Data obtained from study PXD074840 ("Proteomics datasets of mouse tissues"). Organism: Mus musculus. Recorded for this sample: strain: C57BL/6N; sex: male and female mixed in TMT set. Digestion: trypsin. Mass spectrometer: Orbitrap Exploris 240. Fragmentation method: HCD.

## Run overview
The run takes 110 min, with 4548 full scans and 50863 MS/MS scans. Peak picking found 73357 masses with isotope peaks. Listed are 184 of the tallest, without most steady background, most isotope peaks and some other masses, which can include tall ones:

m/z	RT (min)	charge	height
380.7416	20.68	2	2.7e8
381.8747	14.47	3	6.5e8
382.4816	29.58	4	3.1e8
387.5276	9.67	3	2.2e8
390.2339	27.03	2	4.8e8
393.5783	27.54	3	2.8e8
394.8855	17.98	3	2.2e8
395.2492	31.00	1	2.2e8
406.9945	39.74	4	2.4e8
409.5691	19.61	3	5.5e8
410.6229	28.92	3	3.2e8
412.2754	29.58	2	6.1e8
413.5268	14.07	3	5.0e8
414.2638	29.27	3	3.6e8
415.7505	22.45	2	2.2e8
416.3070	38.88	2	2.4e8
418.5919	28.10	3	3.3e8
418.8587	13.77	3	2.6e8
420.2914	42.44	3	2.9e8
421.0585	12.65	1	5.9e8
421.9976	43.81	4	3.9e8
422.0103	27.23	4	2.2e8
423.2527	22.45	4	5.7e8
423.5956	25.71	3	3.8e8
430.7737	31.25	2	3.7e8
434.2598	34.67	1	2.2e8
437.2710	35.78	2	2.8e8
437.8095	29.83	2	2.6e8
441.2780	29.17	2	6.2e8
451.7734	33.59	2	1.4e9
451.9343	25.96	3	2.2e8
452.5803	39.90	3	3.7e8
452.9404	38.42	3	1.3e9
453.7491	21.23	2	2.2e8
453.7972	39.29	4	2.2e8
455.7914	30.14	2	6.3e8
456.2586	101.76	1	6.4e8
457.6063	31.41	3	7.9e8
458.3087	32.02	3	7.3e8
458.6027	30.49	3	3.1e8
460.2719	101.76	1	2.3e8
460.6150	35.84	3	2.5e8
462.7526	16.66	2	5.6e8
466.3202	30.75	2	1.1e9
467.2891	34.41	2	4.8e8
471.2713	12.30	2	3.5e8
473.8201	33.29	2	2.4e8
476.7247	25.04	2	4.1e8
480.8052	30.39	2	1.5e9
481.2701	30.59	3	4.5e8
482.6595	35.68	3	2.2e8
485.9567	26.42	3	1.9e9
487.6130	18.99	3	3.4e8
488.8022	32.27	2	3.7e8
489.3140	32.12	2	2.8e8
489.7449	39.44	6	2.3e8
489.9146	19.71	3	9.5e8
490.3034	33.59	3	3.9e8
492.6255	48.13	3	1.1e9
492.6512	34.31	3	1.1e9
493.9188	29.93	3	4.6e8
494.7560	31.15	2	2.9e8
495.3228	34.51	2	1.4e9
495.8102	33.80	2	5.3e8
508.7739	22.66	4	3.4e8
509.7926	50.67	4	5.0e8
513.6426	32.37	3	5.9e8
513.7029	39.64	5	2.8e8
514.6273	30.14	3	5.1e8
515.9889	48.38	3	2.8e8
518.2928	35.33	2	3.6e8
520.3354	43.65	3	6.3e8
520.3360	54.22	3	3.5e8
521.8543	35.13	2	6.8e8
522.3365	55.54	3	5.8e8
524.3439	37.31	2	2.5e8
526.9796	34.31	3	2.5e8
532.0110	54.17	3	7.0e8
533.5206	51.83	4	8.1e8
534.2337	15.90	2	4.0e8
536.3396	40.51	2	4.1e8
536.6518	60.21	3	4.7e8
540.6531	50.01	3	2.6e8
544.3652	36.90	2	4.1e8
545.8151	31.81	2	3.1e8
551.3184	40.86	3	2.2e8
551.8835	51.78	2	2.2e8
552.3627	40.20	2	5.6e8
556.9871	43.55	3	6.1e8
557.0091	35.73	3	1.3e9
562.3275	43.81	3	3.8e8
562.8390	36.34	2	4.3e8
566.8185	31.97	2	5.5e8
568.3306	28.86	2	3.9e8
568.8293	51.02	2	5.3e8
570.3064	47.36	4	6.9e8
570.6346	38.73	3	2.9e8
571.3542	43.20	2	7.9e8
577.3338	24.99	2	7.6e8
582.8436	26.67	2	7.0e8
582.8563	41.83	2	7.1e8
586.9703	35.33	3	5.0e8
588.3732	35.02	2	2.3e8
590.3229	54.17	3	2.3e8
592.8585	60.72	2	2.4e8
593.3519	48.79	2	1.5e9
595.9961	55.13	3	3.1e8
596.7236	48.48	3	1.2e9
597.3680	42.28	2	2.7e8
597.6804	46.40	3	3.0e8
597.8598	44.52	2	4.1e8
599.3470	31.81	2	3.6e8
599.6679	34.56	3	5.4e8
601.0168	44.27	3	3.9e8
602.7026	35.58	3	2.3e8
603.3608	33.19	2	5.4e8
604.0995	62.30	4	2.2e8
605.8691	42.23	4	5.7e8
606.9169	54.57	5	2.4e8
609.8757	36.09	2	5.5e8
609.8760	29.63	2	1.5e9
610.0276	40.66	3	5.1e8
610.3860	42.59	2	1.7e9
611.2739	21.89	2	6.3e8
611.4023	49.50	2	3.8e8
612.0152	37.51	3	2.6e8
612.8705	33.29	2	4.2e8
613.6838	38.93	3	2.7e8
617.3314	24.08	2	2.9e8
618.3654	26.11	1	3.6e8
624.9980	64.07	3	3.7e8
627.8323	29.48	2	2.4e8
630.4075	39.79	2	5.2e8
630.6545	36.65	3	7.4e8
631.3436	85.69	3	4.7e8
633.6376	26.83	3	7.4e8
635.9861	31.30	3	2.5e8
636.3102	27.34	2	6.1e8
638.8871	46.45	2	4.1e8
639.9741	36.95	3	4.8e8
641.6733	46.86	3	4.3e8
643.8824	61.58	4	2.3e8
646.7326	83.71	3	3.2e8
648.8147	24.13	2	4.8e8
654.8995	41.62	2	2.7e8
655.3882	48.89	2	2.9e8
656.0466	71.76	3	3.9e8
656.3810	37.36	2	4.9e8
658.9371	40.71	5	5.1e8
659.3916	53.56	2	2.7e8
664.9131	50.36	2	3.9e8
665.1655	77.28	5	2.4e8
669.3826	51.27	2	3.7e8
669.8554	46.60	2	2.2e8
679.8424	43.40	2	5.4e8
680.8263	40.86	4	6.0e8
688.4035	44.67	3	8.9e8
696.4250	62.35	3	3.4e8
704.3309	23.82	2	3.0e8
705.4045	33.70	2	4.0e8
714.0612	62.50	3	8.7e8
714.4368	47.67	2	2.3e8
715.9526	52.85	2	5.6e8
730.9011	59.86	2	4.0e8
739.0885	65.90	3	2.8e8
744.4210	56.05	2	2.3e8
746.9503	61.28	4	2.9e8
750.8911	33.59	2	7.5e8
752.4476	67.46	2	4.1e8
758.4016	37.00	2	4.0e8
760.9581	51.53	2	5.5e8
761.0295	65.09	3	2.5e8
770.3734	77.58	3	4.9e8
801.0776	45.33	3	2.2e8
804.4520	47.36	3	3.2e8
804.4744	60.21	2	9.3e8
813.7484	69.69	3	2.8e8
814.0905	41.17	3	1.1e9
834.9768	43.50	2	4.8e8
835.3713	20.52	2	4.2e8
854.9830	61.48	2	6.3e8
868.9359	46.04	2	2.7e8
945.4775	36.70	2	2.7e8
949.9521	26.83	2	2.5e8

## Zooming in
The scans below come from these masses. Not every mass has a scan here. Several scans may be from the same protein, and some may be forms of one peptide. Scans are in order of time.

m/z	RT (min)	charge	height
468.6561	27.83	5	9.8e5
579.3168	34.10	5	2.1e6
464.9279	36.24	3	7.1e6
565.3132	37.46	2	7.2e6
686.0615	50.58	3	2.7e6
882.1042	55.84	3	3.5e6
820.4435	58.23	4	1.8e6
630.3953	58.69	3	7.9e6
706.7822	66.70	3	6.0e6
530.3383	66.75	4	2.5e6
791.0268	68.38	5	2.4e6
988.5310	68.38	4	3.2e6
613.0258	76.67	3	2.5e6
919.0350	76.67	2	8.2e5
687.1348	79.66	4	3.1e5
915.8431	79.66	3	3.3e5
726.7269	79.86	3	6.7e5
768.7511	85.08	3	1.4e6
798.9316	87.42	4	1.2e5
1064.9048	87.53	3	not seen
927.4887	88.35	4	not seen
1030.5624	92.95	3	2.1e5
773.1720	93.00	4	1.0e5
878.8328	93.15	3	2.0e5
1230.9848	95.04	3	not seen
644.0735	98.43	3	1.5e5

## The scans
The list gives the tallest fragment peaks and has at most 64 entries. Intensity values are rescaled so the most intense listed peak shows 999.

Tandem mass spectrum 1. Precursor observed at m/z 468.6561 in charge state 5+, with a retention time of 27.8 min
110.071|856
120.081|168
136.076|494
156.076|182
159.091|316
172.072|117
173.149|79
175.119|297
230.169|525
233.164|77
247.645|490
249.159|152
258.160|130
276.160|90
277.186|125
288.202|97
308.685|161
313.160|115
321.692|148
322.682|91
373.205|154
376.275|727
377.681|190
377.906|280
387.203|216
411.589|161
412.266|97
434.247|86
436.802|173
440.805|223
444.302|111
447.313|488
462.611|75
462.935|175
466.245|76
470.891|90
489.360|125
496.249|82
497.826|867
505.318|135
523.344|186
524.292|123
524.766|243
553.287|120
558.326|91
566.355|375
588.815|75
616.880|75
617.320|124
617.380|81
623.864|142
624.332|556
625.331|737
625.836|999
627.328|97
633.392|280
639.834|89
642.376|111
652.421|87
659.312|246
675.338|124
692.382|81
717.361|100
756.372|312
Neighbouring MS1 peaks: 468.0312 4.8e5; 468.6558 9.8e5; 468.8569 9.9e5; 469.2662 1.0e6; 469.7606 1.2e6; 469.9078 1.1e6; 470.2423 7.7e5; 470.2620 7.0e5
Peak identities: 110.071 imm. H | 136.076 imm. Y | 175.119 y1 | 230.169 tag ion | 247.645 y3++ | 434.247 b6++ | 444.302 b2 | 553.287 y11+++
Peptide: [TMT6plex]-ITHTGQVYDEK[TMT6plex]DYRR [high]
From: NADH dehydrogenase [ubiquinone] iron-sulfur protein 6, mitochondrial (Ndufs6, P52503)

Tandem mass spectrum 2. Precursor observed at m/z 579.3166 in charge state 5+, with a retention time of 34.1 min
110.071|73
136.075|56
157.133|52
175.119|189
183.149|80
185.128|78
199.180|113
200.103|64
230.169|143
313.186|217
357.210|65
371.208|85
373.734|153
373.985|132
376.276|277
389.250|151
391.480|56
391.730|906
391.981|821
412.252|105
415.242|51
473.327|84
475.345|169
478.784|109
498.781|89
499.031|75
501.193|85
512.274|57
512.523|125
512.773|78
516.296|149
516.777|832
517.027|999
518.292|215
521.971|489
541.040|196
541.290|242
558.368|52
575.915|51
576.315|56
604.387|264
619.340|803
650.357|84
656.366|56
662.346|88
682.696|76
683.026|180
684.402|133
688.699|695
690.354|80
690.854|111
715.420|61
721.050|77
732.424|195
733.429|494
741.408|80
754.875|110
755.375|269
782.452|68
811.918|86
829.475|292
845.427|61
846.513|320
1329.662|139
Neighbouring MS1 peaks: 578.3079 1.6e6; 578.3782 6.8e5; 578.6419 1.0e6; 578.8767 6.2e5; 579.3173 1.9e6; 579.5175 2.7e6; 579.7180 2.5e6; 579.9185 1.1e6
Peak identities: 175.119 y1 | 230.169 tag ion | 371.208 b4++ | 389.250 y3 | 415.242 y7++ | 501.193 internal PSSND | 518.292 y4 | 521.971 b9+++ | 575.915 precursor-NH3^5 | 619.340 y5 | 650.357 b13+++ | 688.699 b14+++ | 721.050 b15+++ | 732.424 y6 | 741.408 b4 | 782.452 b9++ | 829.475 y7 | 1329.662 y12
Peptide: [TMT6plex]-RPEEPPRK[TMT6plex]DPSSNDPLTETIR [high]
From: Murinoglobulin-1 (Mug1, P28665)

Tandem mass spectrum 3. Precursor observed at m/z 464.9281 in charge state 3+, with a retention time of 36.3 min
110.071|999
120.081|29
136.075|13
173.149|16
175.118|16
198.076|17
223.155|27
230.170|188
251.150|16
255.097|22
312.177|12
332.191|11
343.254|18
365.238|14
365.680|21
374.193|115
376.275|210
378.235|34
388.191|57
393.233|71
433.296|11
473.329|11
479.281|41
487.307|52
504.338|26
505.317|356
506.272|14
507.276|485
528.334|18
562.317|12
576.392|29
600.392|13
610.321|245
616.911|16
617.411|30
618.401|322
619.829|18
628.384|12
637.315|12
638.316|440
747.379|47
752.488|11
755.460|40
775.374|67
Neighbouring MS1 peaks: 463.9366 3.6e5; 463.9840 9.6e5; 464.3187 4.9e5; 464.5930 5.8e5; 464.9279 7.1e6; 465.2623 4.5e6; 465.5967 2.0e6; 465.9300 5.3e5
Peak identities: 110.071 imm. H | 136.075 imm. Y | 223.155 internal HL-CO | 230.170 tag ion | 251.150 internal HL | 365.238 a1 | 376.275 y1 | 378.235 y4++ | 388.191 b4++ | 393.233 b1 | 479.281 a2 | 487.307 y2-H2O | 505.317 y2 | 507.276 b2 | 600.392 y3-H2O | 610.321 a3 | 618.401 y3 | 638.316 b3 | 747.379 a4 | 755.460 y4 | 775.374 b4
Peptide: [TMT6plex]-YNMHLEK[TMT6plex] [very high]
From: Murinoglobulin-1 (Mug1, P28665) (or a close relative)

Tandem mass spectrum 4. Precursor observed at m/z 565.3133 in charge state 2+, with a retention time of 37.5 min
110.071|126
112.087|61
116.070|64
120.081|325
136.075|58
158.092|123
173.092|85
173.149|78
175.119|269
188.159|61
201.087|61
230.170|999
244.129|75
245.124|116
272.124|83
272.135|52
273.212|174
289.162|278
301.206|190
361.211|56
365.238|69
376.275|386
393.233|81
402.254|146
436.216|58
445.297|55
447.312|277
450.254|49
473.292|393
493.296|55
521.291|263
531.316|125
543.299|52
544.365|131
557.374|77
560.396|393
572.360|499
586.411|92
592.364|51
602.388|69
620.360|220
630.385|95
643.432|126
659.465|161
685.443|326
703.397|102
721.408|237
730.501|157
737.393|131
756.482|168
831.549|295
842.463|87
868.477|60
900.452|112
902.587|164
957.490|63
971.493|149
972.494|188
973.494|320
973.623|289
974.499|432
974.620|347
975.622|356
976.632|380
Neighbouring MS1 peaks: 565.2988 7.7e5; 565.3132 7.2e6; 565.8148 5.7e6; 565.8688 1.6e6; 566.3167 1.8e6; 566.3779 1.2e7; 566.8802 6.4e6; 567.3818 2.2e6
Peak identities: 112.087 imm. R-NH3 | 120.081 imm. F | 136.075 imm. Y | 158.092 y1-NH3 | 175.119 y1 | 230.170 tag ion | 245.124 y2-NH3 | 365.238 a1 | 393.233 b1 | 450.254 b2 | 493.296 a3 | 521.291 b3 | 592.364 a4 | 620.360 b4 | 703.397 b5-H2O | 721.408 b5 | 737.393 y7 | 868.477 b6
Peptide: [TMT6plex]-YGAVTFSR [very high]
From: Murinoglobulin-1 (Mug1, P28665) (or a close relative)

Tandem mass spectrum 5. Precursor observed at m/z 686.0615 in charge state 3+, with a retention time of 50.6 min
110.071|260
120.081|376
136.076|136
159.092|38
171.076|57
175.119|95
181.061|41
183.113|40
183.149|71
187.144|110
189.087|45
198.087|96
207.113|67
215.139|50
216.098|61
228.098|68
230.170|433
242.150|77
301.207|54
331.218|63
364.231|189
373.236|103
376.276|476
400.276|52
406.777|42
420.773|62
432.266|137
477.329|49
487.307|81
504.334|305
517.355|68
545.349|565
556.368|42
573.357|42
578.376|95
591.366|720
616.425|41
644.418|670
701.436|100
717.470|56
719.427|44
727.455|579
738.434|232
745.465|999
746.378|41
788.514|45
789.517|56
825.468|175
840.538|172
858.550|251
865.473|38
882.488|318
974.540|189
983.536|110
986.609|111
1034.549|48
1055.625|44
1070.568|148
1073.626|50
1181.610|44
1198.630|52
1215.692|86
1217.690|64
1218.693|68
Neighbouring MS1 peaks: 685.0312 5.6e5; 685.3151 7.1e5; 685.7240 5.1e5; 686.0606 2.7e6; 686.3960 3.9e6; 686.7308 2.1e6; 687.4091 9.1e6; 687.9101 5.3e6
Peak identities: 120.081 imm. F | 171.076 internal ST-H2O | 187.144 internal TL-CO | 189.087 internal ST | 198.087 internal QS-H2O | 215.139 internal TL | 216.098 internal QS | 230.170 tag ion | 242.150 internal IQ | 331.218 b1 | 376.276 y1 | 432.266 b2 | 487.307 y2-NH3 | 504.334 y2 | 517.355 a3 | 545.349 b3 | 573.357 y3-H2O | 591.366 y3 | 616.425 a4 | 644.418 b4 | 717.470 a5 | 727.455 b5-H2O | 738.434 y4 | 745.465 b5 | 825.468 y5 | 840.538 b6-H2O | 858.550 b6 | 882.488 y6 | 983.536 y7 | 986.609 b7 | 1055.625 b8-H2O | 1070.568 y8 | 1181.610 y9-NH3 | 1198.630 y9
Peptide: [TMT6plex]-TTLVTIQSTGSFSQK[TMT6plex] [very high]
From: Murinoglobulin-1 (Mug1, P28665)

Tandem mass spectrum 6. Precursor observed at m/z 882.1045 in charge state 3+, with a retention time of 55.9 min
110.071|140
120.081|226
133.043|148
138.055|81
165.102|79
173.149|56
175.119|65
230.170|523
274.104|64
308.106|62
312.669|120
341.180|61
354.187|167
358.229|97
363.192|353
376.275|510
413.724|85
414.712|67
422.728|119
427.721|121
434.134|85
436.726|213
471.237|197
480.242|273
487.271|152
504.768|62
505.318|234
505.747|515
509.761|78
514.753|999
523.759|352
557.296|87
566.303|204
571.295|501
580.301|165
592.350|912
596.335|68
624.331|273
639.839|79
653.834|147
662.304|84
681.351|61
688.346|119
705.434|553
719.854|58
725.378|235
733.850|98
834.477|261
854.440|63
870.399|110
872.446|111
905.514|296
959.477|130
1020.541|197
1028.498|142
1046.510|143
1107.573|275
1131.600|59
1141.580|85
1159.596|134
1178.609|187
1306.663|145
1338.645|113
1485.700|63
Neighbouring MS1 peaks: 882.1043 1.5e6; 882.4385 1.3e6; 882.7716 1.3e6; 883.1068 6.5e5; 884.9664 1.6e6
Peak identities: 110.071 imm. H | 120.081 imm. F | 133.043 imm. C(cam) | 230.170 tag ion | 274.104 internal ASD | 308.106 internal FC[Carbamidomethyl] | 312.669 b3++ | 354.187 b4-H2O++ | 358.229 b1 | 363.192 b4++ | 376.275 y1 | 427.721 b5-H2O++ | 434.134 internal C[Carbamidomethyl]ASD | 436.726 b5++ | 471.237 b6-H2O++ | 480.242 b6++ | 487.271 b2 | 505.318 y2 | 514.753 b7-H2O++ | 523.759 b7++ | 571.295 b8-H2O++ | 580.301 b8++ | 592.350 y3 | 596.335 a3 | 624.331 b3 | 653.834 b9++ | 705.434 y4 | 725.378 b4 | 733.850 b10++ | 834.477 y5 | 854.440 b5-H2O | 870.399 b13++ | 872.446 b5 | 905.514 y6 | 959.477 b6 | 1020.541 y7 | 1028.498 b7-H2O | 1046.510 b7 | 1107.573 y8 | 1131.600 a8 | 1141.580 b8-H2O | 1159.596 b8 | 1178.609 y9 | 1306.663 b9 | 1338.645 y10 | 1485.700 y11
Peptide: [TMT6plex]-QEHTFSSLFC[Carbamidomethyl]ASDAEISEK[TMT6plex] [very high]
From: Murinoglobulin-1 (Mug1, P28665)

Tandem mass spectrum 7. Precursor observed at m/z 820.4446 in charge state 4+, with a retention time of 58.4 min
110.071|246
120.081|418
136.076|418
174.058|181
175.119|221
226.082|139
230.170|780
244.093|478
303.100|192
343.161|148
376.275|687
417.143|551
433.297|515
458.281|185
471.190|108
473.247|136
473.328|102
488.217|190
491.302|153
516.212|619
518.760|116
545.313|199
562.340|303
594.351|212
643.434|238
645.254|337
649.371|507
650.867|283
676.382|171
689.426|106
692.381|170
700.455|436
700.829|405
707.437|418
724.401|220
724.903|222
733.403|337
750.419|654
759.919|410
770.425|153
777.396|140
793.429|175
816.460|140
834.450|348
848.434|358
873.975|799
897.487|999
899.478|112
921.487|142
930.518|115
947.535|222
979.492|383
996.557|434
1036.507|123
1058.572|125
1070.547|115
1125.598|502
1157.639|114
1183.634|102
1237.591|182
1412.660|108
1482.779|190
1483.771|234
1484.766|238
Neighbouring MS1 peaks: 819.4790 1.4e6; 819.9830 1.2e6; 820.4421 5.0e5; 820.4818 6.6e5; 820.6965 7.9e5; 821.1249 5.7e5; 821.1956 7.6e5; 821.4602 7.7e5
Peak identities: 110.071 imm. H | 120.081 imm. F | 175.119 y1 | 230.170 tag ion | 650.867 b7++ | 724.401 b8++ | 724.903 b8++ isotope | 759.919 b9++ | 816.460 b10++ | 873.975 b11++ | 930.518 b12++ | 979.492 y8
Peptide: [TMT6plex]-QK[TMT6plex]EVNENFAIDLIAQQPVNEVEHR [high]
From: NADH dehydrogenase [ubiquinone] iron-sulfur protein 6, mitochondrial (Ndufs6, P52503)

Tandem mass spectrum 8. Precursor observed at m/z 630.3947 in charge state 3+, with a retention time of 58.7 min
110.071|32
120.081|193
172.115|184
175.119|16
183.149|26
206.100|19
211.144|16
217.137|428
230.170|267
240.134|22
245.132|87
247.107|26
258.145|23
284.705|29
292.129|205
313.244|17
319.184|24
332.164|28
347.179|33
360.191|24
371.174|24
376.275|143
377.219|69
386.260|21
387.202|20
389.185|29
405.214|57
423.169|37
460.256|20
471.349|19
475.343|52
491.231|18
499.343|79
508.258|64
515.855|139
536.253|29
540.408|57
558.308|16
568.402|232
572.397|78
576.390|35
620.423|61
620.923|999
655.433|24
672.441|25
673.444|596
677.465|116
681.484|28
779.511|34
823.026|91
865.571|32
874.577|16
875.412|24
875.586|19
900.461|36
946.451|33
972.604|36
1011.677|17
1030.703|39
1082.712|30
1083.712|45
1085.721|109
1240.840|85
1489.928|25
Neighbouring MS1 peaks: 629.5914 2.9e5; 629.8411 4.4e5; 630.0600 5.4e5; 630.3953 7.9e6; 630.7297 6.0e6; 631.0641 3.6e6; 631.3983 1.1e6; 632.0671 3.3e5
Peak identities: 120.081 imm. F | 183.149 internal IP-CO | 211.144 internal IP | 217.137 a2 | 230.170 tag ion | 240.134 internal LSG-H2O | 245.132 b2 | 258.145 internal LSG | 292.129 internal SGF | 332.164 b3 | 371.174 b4-H2O | 376.275 y1 | 389.185 b4 | 405.214 internal LSGF | 471.349 internal LK[TMT6plex] | 475.343 y2 | 508.258 a5 | 515.855 y5++ | 536.253 b5 | 568.402 internal PLK[TMT6plex] | 572.397 y6++ | 576.390 y3 | 620.923 y7++ | 655.433 y4-H2O | 673.444 y4 | 677.465 y8++ | 681.484 internal IPLK[TMT6plex] | 779.511 y10++ | 823.026 y11++ | 865.571 internal PLK[TMT6plex]PTV | 1030.703 y5 | 1240.840 y7
Peptide: MLSGFIPLK[TMT6plex]PTVK[TMT6plex] [very high]
From: Murinoglobulin-1 (Mug1, P28665) (or a close relative)

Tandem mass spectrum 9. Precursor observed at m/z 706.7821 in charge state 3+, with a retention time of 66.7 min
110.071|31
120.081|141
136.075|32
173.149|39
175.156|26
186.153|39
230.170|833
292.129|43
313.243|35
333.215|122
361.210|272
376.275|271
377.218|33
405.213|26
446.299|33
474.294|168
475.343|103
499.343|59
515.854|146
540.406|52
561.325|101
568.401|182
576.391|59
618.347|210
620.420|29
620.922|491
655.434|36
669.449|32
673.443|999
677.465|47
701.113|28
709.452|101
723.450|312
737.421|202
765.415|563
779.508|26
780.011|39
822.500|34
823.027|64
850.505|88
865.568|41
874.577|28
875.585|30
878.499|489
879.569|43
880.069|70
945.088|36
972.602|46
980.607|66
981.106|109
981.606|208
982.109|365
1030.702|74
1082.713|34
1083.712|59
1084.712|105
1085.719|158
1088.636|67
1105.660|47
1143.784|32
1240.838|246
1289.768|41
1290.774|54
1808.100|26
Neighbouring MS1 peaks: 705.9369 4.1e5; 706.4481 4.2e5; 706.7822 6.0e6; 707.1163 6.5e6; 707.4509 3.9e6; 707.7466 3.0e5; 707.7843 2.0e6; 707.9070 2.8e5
Relative to scan 8, the neutral mass is about 229.16 Da heavier. Recurring here: that scan's y4, y5, y5++, y7, y7++, y8++, y10++ and y11++. Moved by the same mass: that scan's b2 to 474.294, b3 to 561.325, b4 to 618.347, b5 to 765.415.
Peak identities: 120.081 imm. F | 230.170 tag ion | 292.129 internal SGF | 333.215 a1 | 361.210 b1 | 376.275 y1 | 405.213 internal LSGF | 446.299 a2 | 474.294 b2 | 475.343 y2 | 515.854 y5++ | 561.325 b3 | 568.401 internal PLK[TMT6plex] | 576.391 y3 | 618.347 b4 | 620.922 y7++ | 655.434 y4-H2O | 669.449 internal LK[TMT6plex]PT | 673.443 y4 | 677.465 y8++ | 723.450 b9++ | 737.421 a5 | 765.415 b5 | 779.508 y10++ | 780.011 y10++ isotope | 822.500 b11++ | 823.027 y11++ | 850.505 a6 | 865.568 internal PLK[TMT6plex]PTV | 878.499 b6 | 879.569 y12++ | 880.069 y12++ isotope | 1030.702 y5 | 1088.636 b8 | 1143.784 y6 | 1240.838 y7
Peptide: [TMT6plex]-MLSGFIPLK[TMT6plex]PTVK[TMT6plex] [very high]
From: Murinoglobulin-1 (Mug1, P28665) (or a close relative)

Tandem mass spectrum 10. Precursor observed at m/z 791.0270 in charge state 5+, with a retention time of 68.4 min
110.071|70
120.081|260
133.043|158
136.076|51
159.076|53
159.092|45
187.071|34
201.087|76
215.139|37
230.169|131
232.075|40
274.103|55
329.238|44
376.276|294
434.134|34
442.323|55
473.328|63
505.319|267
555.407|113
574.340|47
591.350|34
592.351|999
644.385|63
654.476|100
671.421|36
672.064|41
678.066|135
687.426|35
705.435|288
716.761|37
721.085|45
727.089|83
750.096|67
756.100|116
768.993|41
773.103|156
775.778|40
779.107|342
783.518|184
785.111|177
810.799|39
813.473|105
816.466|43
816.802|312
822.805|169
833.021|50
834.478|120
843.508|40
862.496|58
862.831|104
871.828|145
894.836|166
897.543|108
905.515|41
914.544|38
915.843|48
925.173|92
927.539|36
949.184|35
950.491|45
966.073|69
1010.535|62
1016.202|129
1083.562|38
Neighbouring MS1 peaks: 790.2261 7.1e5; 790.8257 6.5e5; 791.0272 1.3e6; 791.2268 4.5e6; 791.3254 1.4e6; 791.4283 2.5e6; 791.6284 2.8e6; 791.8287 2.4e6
Against scan 6, this peptide measures about 1306.81 Da heavier. Recurring here: scan 6's y1, y2, y3, y4, y5 and y6. Moved by the same mass, divided by the ion's charge: scan 6's b3++ to 966.073 (b13++ here).
Peak identities: 110.071 imm. H | 120.081 imm. F | 133.043 imm. C(cam) | 159.076 internal AS | 187.071 internal EG | 201.087 internal AE | 230.169 tag ion | 232.075 internal C[Carbamidomethyl]A | 274.103 internal ASD | 329.238 b1 | 376.276 y1 | 434.134 internal C[Carbamidomethyl]ASD | 442.323 b2 | 505.319 y2 | 555.407 b3 | 574.340 y3-H2O | 592.351 y3 | 644.385 b13+++ | 654.476 b4 | 678.066 b14+++ | 687.426 y4-H2O | 705.435 y4 | 727.089 b15+++ | 756.100 b16+++ | 768.993 b10++ | 783.518 b5 | 785.111 b17+++ | 816.466 y5-H2O | 822.805 b18+++ | 833.021 b11++ | 834.478 y5 | 871.828 b19+++ | 897.543 b12++ | 905.515 y6 | 925.173 b20+++ | 966.073 b13++ | 1016.202 b23+++
Peptide: [TMT6plex]-VLIVEPEGIK[TMT6plex]QEHTFSSLFC[Carbamidomethyl]ASDAEISEK[TMT6plex] [very high]
From: Murinoglobulin-1 (Mug1, P28665)
Another precursor seems to contribute: [TMT6plex]-AVLDVAETGTEAAAATGVIGGIR [z=3] - 671.421 y7 | 843.508 y9 | 914.544 y10 | 927.539 b7

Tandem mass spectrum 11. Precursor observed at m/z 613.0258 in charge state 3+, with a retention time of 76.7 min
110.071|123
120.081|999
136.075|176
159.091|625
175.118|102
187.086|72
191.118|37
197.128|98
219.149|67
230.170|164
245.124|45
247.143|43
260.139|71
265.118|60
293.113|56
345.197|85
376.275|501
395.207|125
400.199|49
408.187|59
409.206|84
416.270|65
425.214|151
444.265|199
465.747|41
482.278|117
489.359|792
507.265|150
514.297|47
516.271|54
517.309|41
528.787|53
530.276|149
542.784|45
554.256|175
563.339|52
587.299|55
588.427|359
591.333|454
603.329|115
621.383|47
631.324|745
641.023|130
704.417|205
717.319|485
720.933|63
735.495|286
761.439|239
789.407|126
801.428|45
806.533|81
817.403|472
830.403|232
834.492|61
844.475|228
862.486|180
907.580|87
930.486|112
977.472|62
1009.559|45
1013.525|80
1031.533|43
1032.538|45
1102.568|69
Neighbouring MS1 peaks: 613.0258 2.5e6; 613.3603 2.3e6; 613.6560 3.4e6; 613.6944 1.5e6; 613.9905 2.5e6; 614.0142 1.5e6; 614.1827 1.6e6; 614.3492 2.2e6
Peak identities: 120.081 imm. F | 159.091 imm. W | 219.149 internal FV-CO | 230.170 tag ion | 247.143 internal FV | 376.275 y1 | 489.359 y2 | 530.276 b3 | 588.427 y3 | 603.329 a4 | 631.324 b4 | 735.495 y4 | 789.407 a5 | 806.533 y5 | 817.403 b5 | 907.580 y6 | 930.486 b6 | 1013.525 b7-H2O | 1031.533 b7 | 1032.538 b7 isotope | 1102.568 b8
Peptide: [TMT6plex]-EGNTWLTAFVLK[TMT6plex] [very high]
From: Murinoglobulin-1 (Mug1, P28665) (or a close relative)
Another precursor seems to contribute: [TMT6plex]-DVFLGTFLYEYSR [z=3] - 175.118 y1 | 425.214 y3 | 444.265 b2 | 554.256 y4 | 591.333 b3 | 704.417 b4 | 717.319 y5 | 761.439 b5 | 830.403 y6 | 862.486 b6 | 977.472 y7 | 1009.559 b7

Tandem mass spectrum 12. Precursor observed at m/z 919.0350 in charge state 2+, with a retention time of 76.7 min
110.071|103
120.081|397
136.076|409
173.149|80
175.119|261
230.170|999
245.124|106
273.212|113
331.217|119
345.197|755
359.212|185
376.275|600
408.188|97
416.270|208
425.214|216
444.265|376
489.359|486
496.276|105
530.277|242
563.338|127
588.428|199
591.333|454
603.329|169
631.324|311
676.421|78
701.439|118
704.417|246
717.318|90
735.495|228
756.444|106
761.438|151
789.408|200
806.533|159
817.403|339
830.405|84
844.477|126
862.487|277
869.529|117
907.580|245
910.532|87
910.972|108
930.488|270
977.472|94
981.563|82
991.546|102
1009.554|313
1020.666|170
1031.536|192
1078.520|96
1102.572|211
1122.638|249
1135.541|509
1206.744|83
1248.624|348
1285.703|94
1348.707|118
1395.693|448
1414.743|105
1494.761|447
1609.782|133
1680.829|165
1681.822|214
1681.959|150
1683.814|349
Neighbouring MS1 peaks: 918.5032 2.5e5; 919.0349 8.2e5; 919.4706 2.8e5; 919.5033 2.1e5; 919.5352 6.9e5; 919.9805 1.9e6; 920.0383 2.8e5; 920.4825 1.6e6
Same neutral mass as scan 11, at another charge and at about the same time. Shared peaks include scan 11's b7, b8, y1, y2, y3, y4, y5 and y6.
Peak identities: 120.081 imm. F | 230.170 tag ion | 331.217 a1 | 359.212 b1 | 376.275 y1 | 489.359 y2 | 530.277 b3 | 588.428 y3 | 603.329 a4 | 631.324 b4 | 735.495 y4 | 789.408 a5 | 806.533 y5 | 817.403 b5 | 907.580 y6 | 930.488 b6 | 1020.666 y7 | 1031.536 b7 | 1102.572 b8 | 1206.744 y8 | 1348.707 b10
Peptide: [TMT6plex]-EGNTWLTAFVLK[TMT6plex] [very high]
From: Murinoglobulin-1 (Mug1, P28665) (or a close relative)
Another precursor seems to contribute: [TMT6plex]-DVFLGTFLYEYSR [z=2] - 175.119 y1 | 425.214 y3 | 444.265 b2 | 591.333 b3 | 704.417 b4 | 717.318 y5 | 761.438 b5 | 830.405 y6 | 862.487 b6 | 977.472 y7 | 1009.554 b7 | 1078.520 y8 | 1122.638 b8 | 1135.541 y9 | 1248.624 y10 | 1285.703 b9 | 1395.693 y11 | 1414.743 b10 | 1494.761 y12

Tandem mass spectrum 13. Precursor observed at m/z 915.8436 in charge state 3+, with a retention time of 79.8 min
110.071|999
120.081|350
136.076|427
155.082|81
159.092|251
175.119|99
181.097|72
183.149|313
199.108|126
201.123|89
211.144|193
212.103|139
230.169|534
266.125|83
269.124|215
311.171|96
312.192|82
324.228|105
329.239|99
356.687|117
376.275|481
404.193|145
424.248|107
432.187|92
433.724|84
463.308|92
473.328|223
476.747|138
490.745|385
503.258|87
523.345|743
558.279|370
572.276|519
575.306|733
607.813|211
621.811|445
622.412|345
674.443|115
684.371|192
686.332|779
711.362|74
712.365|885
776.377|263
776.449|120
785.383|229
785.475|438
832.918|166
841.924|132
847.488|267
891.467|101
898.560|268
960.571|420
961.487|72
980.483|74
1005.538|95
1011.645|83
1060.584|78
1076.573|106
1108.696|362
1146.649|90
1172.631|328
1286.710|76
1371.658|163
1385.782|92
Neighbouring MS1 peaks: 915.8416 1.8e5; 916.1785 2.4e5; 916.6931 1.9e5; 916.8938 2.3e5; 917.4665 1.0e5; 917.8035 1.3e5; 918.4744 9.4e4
Peak identities: 120.081 imm. F | 159.092 imm. W | 230.169 tag ion | 376.275 y1 | 473.328 y2 | 776.449 b5 | 847.488 b6 | 960.571 b7 | 1146.649 b8 | 1172.631 y8
Peptide: [TMT6plex]-QLSAFAIWVQTVPLTC[Carbamidomethyl]NNPK[TMT6plex] [high]
From: Murinoglobulin-1 (Mug1, P28665)
Another precursor seems to contribute: [TMT6plex]-VMDHPGNYVEPTIVTGLAHDAPIVHQETFAPILYVFK[TMT6plex] [z=5] - 523.345 y2 | 575.306 b3 | 622.412 y3 | 712.365 b4 | 785.475 y4 | 898.560 y5 | 980.483 b7 | 1011.645 y6 | 1108.696 y7 | 1371.658 b10

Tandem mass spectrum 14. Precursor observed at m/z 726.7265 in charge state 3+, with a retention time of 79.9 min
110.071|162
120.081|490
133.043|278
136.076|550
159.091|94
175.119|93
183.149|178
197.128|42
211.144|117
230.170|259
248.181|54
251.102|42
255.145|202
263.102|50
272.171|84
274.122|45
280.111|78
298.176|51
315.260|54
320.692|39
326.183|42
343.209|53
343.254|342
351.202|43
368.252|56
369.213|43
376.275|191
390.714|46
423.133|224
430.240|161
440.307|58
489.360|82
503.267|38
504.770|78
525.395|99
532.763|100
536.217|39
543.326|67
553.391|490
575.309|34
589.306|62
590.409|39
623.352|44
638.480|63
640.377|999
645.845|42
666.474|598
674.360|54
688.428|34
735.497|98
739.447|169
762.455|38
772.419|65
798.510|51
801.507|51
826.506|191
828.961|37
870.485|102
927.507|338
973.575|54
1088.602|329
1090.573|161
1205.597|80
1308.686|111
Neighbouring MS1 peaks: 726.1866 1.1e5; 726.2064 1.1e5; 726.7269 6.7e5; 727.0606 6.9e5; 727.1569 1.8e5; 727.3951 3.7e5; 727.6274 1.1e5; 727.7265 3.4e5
Peak identities: 120.081 imm. F | 133.043 imm. C(cam) | 136.076 imm. Y | 175.119 y1 | 183.149 internal PI-CO | 197.128 internal VP | 211.144 internal PI | 230.170 tag ion | 255.145 y2-NH3 | 263.102 internal FD | 272.171 y2 | 274.122 internal IC[Carbamidomethyl] | 298.176 internal PIS | 315.260 a1 | 320.692 y6++ | 326.183 y3-NH3 | 343.209 y3 | 343.254 b1 | 369.213 internal PISA | 423.133 internal C[Carbamidomethyl]FD | 430.240 y4 | 440.307 b2 | 525.395 a3 | 536.217 internal IC[Carbamidomethyl]FD | 543.326 y5 | 553.391 b3 | 623.352 y6-NH3 | 638.480 a4 | 640.377 y6 | 666.474 b4 | 739.447 y7 | 798.510 a5 | 826.506 b5 | 870.485 y8 | 927.507 y9 | 973.575 b6 | 1088.602 b7 | 1090.573 y10 | 1205.597 y11 | 1308.686 b9
Peptide: [TMT6plex]-LPIIC[Carbamidomethyl]FDYGMVPISAPR [very high]
From: Murinoglobulin-1 (Mug1, P28665)

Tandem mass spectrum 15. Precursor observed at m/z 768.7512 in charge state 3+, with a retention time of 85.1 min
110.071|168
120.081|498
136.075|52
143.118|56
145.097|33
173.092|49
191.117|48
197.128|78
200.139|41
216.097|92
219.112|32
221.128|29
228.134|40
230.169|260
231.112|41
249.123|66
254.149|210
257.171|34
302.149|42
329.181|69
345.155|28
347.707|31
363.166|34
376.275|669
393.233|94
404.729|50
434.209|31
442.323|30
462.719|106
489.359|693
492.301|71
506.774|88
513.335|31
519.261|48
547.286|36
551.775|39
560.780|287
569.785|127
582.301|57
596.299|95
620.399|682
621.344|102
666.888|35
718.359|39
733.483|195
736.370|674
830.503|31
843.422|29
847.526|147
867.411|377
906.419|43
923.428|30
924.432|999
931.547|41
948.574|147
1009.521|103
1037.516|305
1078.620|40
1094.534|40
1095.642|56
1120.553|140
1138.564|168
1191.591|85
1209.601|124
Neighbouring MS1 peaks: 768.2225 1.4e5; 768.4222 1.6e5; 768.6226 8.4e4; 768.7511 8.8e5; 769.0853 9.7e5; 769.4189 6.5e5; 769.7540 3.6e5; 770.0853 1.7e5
Peak identities: 120.081 imm. F | 136.075 imm. Y | 145.097 internal TA-CO | 173.092 internal TA | 191.117 internal AF-CO | 200.139 internal NL-CO | 216.097 internal TN | 219.112 internal AF | 221.128 internal FT-CO | 228.134 internal NL | 230.169 tag ion | 231.112 internal FT-H2O | 249.123 internal FT | 329.181 internal TNL | 345.155 internal FTN-H2O | 363.166 internal FTN | 376.275 y1 | 393.233 b1 | 489.359 y2 | 492.301 b2 | 620.399 y3 | 621.344 b3 | 718.359 b4-H2O | 733.483 y4 | 736.370 b4 | 830.503 y5-NH3 | 847.526 y5 | 867.411 b5 | 906.419 b6-H2O | 924.432 b6 | 931.547 y6-NH3 | 948.574 y6 | 1009.521 a7 | 1037.516 b7 | 1078.620 y7-NH3 | 1095.642 y7 | 1120.553 b8-H2O | 1138.564 b8 | 1191.591 b9-H2O | 1209.601 b9
Peptide: [TMT6plex]-YVEDMGLTAFTNLMIK[TMT6plex] [very high]
From: Murinoglobulin-1 (Mug1, P28665)

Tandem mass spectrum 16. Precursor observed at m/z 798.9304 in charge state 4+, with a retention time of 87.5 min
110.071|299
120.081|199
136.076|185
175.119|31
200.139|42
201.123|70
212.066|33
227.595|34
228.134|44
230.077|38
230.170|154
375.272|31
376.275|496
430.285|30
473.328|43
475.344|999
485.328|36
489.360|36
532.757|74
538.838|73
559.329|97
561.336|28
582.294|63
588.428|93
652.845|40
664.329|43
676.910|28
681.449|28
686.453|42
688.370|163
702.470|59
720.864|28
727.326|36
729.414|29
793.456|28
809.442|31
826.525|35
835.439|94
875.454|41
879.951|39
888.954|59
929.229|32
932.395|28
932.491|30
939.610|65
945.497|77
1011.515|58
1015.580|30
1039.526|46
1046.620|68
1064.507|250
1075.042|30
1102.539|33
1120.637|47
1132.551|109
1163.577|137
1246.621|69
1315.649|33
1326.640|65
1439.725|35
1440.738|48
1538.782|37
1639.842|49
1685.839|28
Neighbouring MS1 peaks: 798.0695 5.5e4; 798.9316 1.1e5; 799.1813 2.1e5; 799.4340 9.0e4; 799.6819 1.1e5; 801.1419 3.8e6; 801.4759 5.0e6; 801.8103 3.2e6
Peak identities: 110.071 imm. H | 120.081 imm. F | 136.076 imm. Y | 200.139 internal LN-CO | 201.123 internal VT | 228.134 internal LN | 230.077 internal ND | 230.170 tag ion | 376.275 y1 | 430.285 b2 | 475.344 y2 | 559.329 b3 | 588.428 y3 | 688.370 b4 | 702.470 y4 | 835.439 b5 | 879.951 b13-H2O++ | 888.954 b13++ | 945.497 b14++ | 1039.526 b16++ | 1064.507 b7 | 1075.042 b17++ | 1132.551 b18++ | 1163.577 b8 | 1326.640 b9 | 1439.725 b10 | 1440.738 b10 isotope | 1538.782 b11 | 1639.842 b12
Peptide: [TMT6plex]-SLEEFNDVYLVTHLMGADLNNIVK[TMT6plex] [very high]
From: Mitogen-activated protein kinase 14 (Mapk14, P47811)

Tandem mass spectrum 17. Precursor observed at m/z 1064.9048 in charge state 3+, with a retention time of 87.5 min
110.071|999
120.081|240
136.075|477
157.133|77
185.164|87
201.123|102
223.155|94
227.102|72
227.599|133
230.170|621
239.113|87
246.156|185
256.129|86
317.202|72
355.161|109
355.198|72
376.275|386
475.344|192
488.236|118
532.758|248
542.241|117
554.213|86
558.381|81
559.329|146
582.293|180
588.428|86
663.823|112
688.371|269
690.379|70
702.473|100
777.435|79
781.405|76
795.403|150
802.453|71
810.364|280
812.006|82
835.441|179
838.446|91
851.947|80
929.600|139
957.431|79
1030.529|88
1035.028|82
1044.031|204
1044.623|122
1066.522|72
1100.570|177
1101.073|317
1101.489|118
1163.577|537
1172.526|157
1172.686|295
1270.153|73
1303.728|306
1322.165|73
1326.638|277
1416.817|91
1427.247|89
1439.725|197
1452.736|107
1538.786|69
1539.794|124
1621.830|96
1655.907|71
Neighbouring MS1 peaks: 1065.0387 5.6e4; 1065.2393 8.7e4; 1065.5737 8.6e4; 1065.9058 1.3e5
Same neutral mass as scan 16, at another charge and at about the same time. The peaks in common include scan 16's b8, b9, b10, b11, y1, y2, y3 and y4.
Peak identities: 110.071 imm. H | 120.081 imm. F | 136.075 imm. Y | 201.123 internal VT | 230.170 tag ion | 239.113 internal TH | 317.202 b1 | 376.275 y1 | 475.344 y2 | 559.329 b3 | 588.428 y3 | 688.371 b4 | 702.473 y4 | 777.435 y12++ | 835.441 b5 | 929.600 y6 | 1030.529 b16-H2O++ | 1044.623 y7 | 1066.522 b17-NH3++ | 1163.577 b8 | 1172.686 y9 | 1303.728 y10 | 1326.638 b9 | 1416.817 y11 | 1439.725 b10 | 1538.786 b11 | 1539.794 b11 isotope | 1621.830 b12-H2O
Peptide: [TMT6plex]-SLEEFNDVYLVTHLMGADLNNIVK[TMT6plex] [very high]
From: Mitogen-activated protein kinase 14 (Mapk14, P47811)

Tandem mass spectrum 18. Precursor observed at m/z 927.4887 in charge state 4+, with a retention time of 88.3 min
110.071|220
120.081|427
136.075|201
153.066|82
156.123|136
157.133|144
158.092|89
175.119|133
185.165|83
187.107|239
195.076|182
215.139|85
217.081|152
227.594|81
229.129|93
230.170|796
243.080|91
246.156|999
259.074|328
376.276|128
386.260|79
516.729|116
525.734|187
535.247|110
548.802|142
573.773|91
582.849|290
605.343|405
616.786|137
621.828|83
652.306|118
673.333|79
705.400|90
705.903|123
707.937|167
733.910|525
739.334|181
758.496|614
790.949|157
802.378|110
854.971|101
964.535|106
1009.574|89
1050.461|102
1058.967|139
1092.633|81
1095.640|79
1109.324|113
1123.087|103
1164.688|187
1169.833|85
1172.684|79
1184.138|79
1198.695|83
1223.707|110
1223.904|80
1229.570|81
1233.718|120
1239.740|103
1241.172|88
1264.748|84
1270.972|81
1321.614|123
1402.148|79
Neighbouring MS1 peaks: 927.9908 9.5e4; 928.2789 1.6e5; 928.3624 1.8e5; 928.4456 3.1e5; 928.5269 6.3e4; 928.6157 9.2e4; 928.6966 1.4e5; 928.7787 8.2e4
Peak identities: 110.071 imm. H | 136.075 imm. Y | 230.170 tag ion | 376.276 y1 | 582.849 y9++ | 673.333 b5 | 758.496 y5 | 790.949 y13++ | 802.378 b6 | 1050.461 b8 | 1164.688 y9 | 1321.614 b11
Peptide: [TMT6plex]-GGVDDEM[Oxidation]TLSAYITMALLESSLPATHPVVSK[TMT6plex] [high]
From: Murinoglobulin-1 (Mug1, P28665)

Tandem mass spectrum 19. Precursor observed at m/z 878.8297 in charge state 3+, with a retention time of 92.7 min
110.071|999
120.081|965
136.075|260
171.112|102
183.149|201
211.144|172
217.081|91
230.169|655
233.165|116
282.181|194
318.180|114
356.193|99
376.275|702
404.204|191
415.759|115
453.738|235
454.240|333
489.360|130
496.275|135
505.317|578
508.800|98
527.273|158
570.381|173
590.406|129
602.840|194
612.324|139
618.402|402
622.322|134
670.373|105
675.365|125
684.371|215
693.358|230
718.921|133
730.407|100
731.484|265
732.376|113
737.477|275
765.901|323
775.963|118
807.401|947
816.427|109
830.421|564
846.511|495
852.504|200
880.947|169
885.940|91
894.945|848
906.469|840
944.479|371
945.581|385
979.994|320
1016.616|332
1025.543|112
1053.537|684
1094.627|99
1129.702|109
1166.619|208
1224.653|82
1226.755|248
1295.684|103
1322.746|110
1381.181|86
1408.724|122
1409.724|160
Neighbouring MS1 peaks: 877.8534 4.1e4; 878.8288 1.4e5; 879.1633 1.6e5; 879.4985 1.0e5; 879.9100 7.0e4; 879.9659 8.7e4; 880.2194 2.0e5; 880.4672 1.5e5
Peak identities: 120.081 imm. F | 171.112 internal IG | 183.149 internal PL-CO | 211.144 internal PL | 230.169 tag ion | 282.181 internal PLA | 318.180 internal FIG | 356.193 internal IGAN | 376.275 y1 | 496.275 internal PLAVD | 505.317 y2 | 618.402 y3 | 622.322 b3 | 693.358 b4 | 731.484 y4 | 807.401 b5 | 846.511 y5 | 906.469 b6 | 945.581 y6 | 1016.616 y7 | 1025.543 a7 | 1053.537 b7 | 1129.702 y8 | 1166.619 b8 | 1226.755 y9 | 1408.724 b11 | 1409.724 b11 isotope
Peptide: [TMT6plex]-MNFANVFIGANPLAVDLLEK[TMT6plex] [very high]
From: Mitogen-activated protein kinase 14 (Mapk14, P47811)

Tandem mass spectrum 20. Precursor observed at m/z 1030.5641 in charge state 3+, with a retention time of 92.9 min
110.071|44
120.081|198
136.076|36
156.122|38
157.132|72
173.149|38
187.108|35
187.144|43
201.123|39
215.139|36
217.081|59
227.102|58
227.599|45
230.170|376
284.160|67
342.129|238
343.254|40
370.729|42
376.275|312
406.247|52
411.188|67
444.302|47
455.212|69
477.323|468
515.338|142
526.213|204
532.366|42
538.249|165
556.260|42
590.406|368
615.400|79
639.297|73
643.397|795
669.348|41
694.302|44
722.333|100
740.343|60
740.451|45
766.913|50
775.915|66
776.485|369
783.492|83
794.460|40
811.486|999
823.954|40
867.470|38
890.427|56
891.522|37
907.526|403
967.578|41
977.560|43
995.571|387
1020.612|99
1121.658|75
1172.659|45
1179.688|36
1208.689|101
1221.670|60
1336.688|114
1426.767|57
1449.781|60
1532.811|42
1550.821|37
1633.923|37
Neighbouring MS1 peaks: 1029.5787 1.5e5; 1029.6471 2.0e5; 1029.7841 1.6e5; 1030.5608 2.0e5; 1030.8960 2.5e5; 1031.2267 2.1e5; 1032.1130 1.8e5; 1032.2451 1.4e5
Peak identities: 187.144 internal LT-CO | 201.123 internal LS | 215.139 internal LT | 227.102 internal PE | 230.170 tag ion | 342.129 internal PED | 343.254 b1 | 376.275 y1 | 411.188 internal PSPE | 444.302 b2 | 455.212 internal PEDL | 477.323 y2 | 515.338 b3 | 526.213 internal PSPED | 556.260 internal PEDLT | 590.406 y3 | 615.400 a4 | 639.297 internal PSPEDL | 643.397 b4 | 669.348 internal PEDLTL | 740.451 b5 | 776.485 y4 | 783.492 a6 | 794.460 b6-NH3 | 811.486 b6 | 907.526 y5 | 967.578 a8 | 977.560 b8-H2O | 995.571 b8 | 1020.612 y6 | 1121.658 y7 | 1208.689 y8 | 1221.670 b10 | 1336.688 b11 | 1426.767 y10 | 1449.781 b12 | 1532.811 b13-H2O | 1550.821 b13
Peptide: [TMT6plex]-LTAQPAPSPEDLTLSMSTIMWLTK[TMT6plex] [very high]
From: Murinoglobulin-1 (Mug1, P28665)

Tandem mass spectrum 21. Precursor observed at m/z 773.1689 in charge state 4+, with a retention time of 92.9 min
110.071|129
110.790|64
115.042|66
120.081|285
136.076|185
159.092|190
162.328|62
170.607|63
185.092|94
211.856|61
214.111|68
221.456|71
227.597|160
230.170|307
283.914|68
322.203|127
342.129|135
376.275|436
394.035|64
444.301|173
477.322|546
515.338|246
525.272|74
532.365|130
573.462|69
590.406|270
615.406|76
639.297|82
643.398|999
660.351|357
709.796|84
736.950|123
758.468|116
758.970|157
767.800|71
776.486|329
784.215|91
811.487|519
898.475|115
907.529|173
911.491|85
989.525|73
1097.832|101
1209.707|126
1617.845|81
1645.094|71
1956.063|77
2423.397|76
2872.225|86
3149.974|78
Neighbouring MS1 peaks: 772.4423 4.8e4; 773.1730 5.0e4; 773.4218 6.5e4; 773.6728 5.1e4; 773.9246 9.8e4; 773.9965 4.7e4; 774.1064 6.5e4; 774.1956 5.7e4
The same neutral mass as scan 20, at another charge and at about the same time. Recurring here: that scan's b3, b4, b6, y1, y2, y3, y4 and y5.
Peak identities: 159.092 imm. W | 185.092 internal PS | 230.170 tag ion | 342.129 internal PED | 376.275 y1 | 444.301 b2 | 477.322 y2 | 515.338 b3 | 590.406 y3 | 615.406 a4 | 639.297 internal PSPEDL | 643.398 b4 | 776.486 y4 | 811.487 b6 | 907.529 y5
Peptide: [TMT6plex]-LTAQPAPSPEDLTLSMSTIMWLTK[TMT6plex] [high]
From: Murinoglobulin-1 (Mug1, P28665)

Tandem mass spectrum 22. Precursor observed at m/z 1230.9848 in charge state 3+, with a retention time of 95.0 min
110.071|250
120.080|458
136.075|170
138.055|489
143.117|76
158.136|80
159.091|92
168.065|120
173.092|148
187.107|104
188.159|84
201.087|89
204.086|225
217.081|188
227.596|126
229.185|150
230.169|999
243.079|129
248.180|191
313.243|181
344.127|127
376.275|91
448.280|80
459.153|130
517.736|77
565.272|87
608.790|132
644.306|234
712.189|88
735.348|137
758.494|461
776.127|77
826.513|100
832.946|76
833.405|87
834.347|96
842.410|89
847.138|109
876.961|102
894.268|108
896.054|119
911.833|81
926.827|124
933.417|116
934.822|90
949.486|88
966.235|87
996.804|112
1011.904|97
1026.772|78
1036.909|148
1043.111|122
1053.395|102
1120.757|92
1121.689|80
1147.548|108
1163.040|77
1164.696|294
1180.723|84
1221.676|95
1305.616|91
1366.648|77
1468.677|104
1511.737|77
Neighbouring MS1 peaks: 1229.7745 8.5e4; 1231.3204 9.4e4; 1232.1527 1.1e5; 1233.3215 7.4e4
Against scan 18, the neutral mass is about 15.99 Da lighter. The peaks in common include scan 18's y1, y5 and y9. Shifted by that mass: scan 18's b11 to 1305.616.
Peak identities: 110.071 imm. H | 136.075 imm. Y | 230.169 tag ion | 376.275 y1 | 448.280 y6++ | 758.494 y5 | 933.417 b7 | 1147.548 b9 | 1164.696 y9 | 1305.616 b11 | 1468.677 b12
Peptide: [TMT6plex]-GGVDDEMTLSAYITMALLESSLPATHPVVSK[TMT6plex] [high]
From: Murinoglobulin-1 (Mug1, P28665)

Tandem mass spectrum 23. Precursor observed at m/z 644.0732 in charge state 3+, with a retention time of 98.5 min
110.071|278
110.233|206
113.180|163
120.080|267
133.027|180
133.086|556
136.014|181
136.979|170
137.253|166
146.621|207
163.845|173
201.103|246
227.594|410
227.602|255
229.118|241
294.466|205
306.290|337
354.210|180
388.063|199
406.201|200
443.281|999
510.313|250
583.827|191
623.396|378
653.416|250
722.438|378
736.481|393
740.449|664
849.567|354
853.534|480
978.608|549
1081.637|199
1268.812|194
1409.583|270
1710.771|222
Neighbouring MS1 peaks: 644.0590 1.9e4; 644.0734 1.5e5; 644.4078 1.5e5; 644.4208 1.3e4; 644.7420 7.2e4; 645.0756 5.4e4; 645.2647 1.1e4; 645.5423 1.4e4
Peak identities: 110.071 imm. H | 229.118 internal VE | 443.281 b2 | 510.313 y4 | 623.396 y5 | 653.416 b4 | 722.438 b5-H2O | 736.481 y6 | 740.449 b5 | 849.567 y7 | 853.534 b6 | 978.608 y8 | 1081.637 b8
Peptide: [TMT6plex]-VNPLSLVEIILHVVR [very high]
From: 26S proteasome non-ATPase regulatory subunit 13 (Psmd13, Q9WVJ2)

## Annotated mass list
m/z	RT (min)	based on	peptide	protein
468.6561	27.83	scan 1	[TMT6plex]-ITHTGQVYDEK[TMT6plex]DYRR	Ndufs6
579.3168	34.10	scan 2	[TMT6plex]-RPEEPPRK[TMT6plex]DPSSNDPLTETIR	Mug1
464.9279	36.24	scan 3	[TMT6plex]-YNMHLEK[TMT6plex]	Mug1 (or a close relative)
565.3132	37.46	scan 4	[TMT6plex]-YGAVTFSR	Mug1 (or a close relative)
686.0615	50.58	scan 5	[TMT6plex]-TTLVTIQSTGSFSQK[TMT6plex]	Mug1
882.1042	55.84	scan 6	[TMT6plex]-QEHTFSSLFC[Carbamidomethyl]ASDAEISEK[TMT6plex]	Mug1
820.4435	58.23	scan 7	[TMT6plex]-QK[TMT6plex]EVNENFAIDLIAQQPVNEVEHR	Ndufs6
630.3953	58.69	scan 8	MLSGFIPLK[TMT6plex]PTVK[TMT6plex]	Mug1 (or a close relative)
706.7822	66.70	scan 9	[TMT6plex]-MLSGFIPLK[TMT6plex]PTVK[TMT6plex]	Mug1 (or a close relative)
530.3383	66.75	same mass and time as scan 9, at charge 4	[TMT6plex]-MLSGFIPLK[TMT6plex]PTVK[TMT6plex]	Mug1 (or a close relative)
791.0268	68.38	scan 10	[TMT6plex]-VLIVEPEGIK[TMT6plex]QEHTFSSLFC[Carbamidomethyl]ASDAEISEK[TMT6plex]	Mug1
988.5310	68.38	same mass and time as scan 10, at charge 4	[TMT6plex]-VLIVEPEGIK[TMT6plex]QEHTFSSLFC[Carbamidomethyl]ASDAEISEK[TMT6plex]	Mug1
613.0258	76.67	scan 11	[TMT6plex]-EGNTWLTAFVLK[TMT6plex]	Mug1 (or a close relative)
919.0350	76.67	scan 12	[TMT6plex]-EGNTWLTAFVLK[TMT6plex]	Mug1 (or a close relative)
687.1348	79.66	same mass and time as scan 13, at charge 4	[TMT6plex]-QLSAFAIWVQTVPLTC[Carbamidomethyl]NNPK[TMT6plex]	Mug1
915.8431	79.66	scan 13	[TMT6plex]-QLSAFAIWVQTVPLTC[Carbamidomethyl]NNPK[TMT6plex]	Mug1
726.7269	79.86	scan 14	[TMT6plex]-LPIIC[Carbamidomethyl]FDYGMVPISAPR	Mug1
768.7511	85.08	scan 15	[TMT6plex]-YVEDMGLTAFTNLMIK[TMT6plex]	Mug1
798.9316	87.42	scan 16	[TMT6plex]-SLEEFNDVYLVTHLMGADLNNIVK[TMT6plex]	Mapk14
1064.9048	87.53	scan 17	[TMT6plex]-SLEEFNDVYLVTHLMGADLNNIVK[TMT6plex]	Mapk14
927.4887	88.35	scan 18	[TMT6plex]-GGVDDEM[Oxidation]TLSAYITMALLESSLPATHPVVSK[TMT6plex]	Mug1
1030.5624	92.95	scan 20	[TMT6plex]-LTAQPAPSPEDLTLSMSTIMWLTK[TMT6plex]	Mug1
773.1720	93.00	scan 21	[TMT6plex]-LTAQPAPSPEDLTLSMSTIMWLTK[TMT6plex]	Mug1
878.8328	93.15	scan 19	[TMT6plex]-MNFANVFIGANPLAVDLLEK[TMT6plex]	Mapk14
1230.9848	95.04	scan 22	[TMT6plex]-GGVDDEMTLSAYITMALLESSLPATHPVVSK[TMT6plex]	Mug1
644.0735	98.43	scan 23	[TMT6plex]-VNPLSLVEIILHVVR	Psmd13

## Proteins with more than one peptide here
- Scans 1 and 7: 2 peptides of NADH dehydrogenase [ubiquinone] iron-sulfur protein 6, mitochondrial (Ndufs6, P52503). These scans cover residues 31-45 and 52-75 of its 116 residues.
- Scans 2, 3, 4, 5, 6, 8, 9, 10, 11, 12, 13, 14, 15, 18, 20, 21 and 22: 13 peptides of Murinoglobulin-1 (Mug1, P28665). These scans cover residues 660-692, 714-734, 904-932, 1038-1049, 1095-1125, 1219-1242, 1266-1273, 1277-1291, 1332-1358 and 1387-1399 of its 1476 residues. 4 of the peptides could also come from a close relative.
- Scans 16, 17 and 19: 2 peptides of Mitogen-activated protein kinase 14 (Mapk14, P47811). These scans cover residues 95-118 and 268-287 of its 360 residues.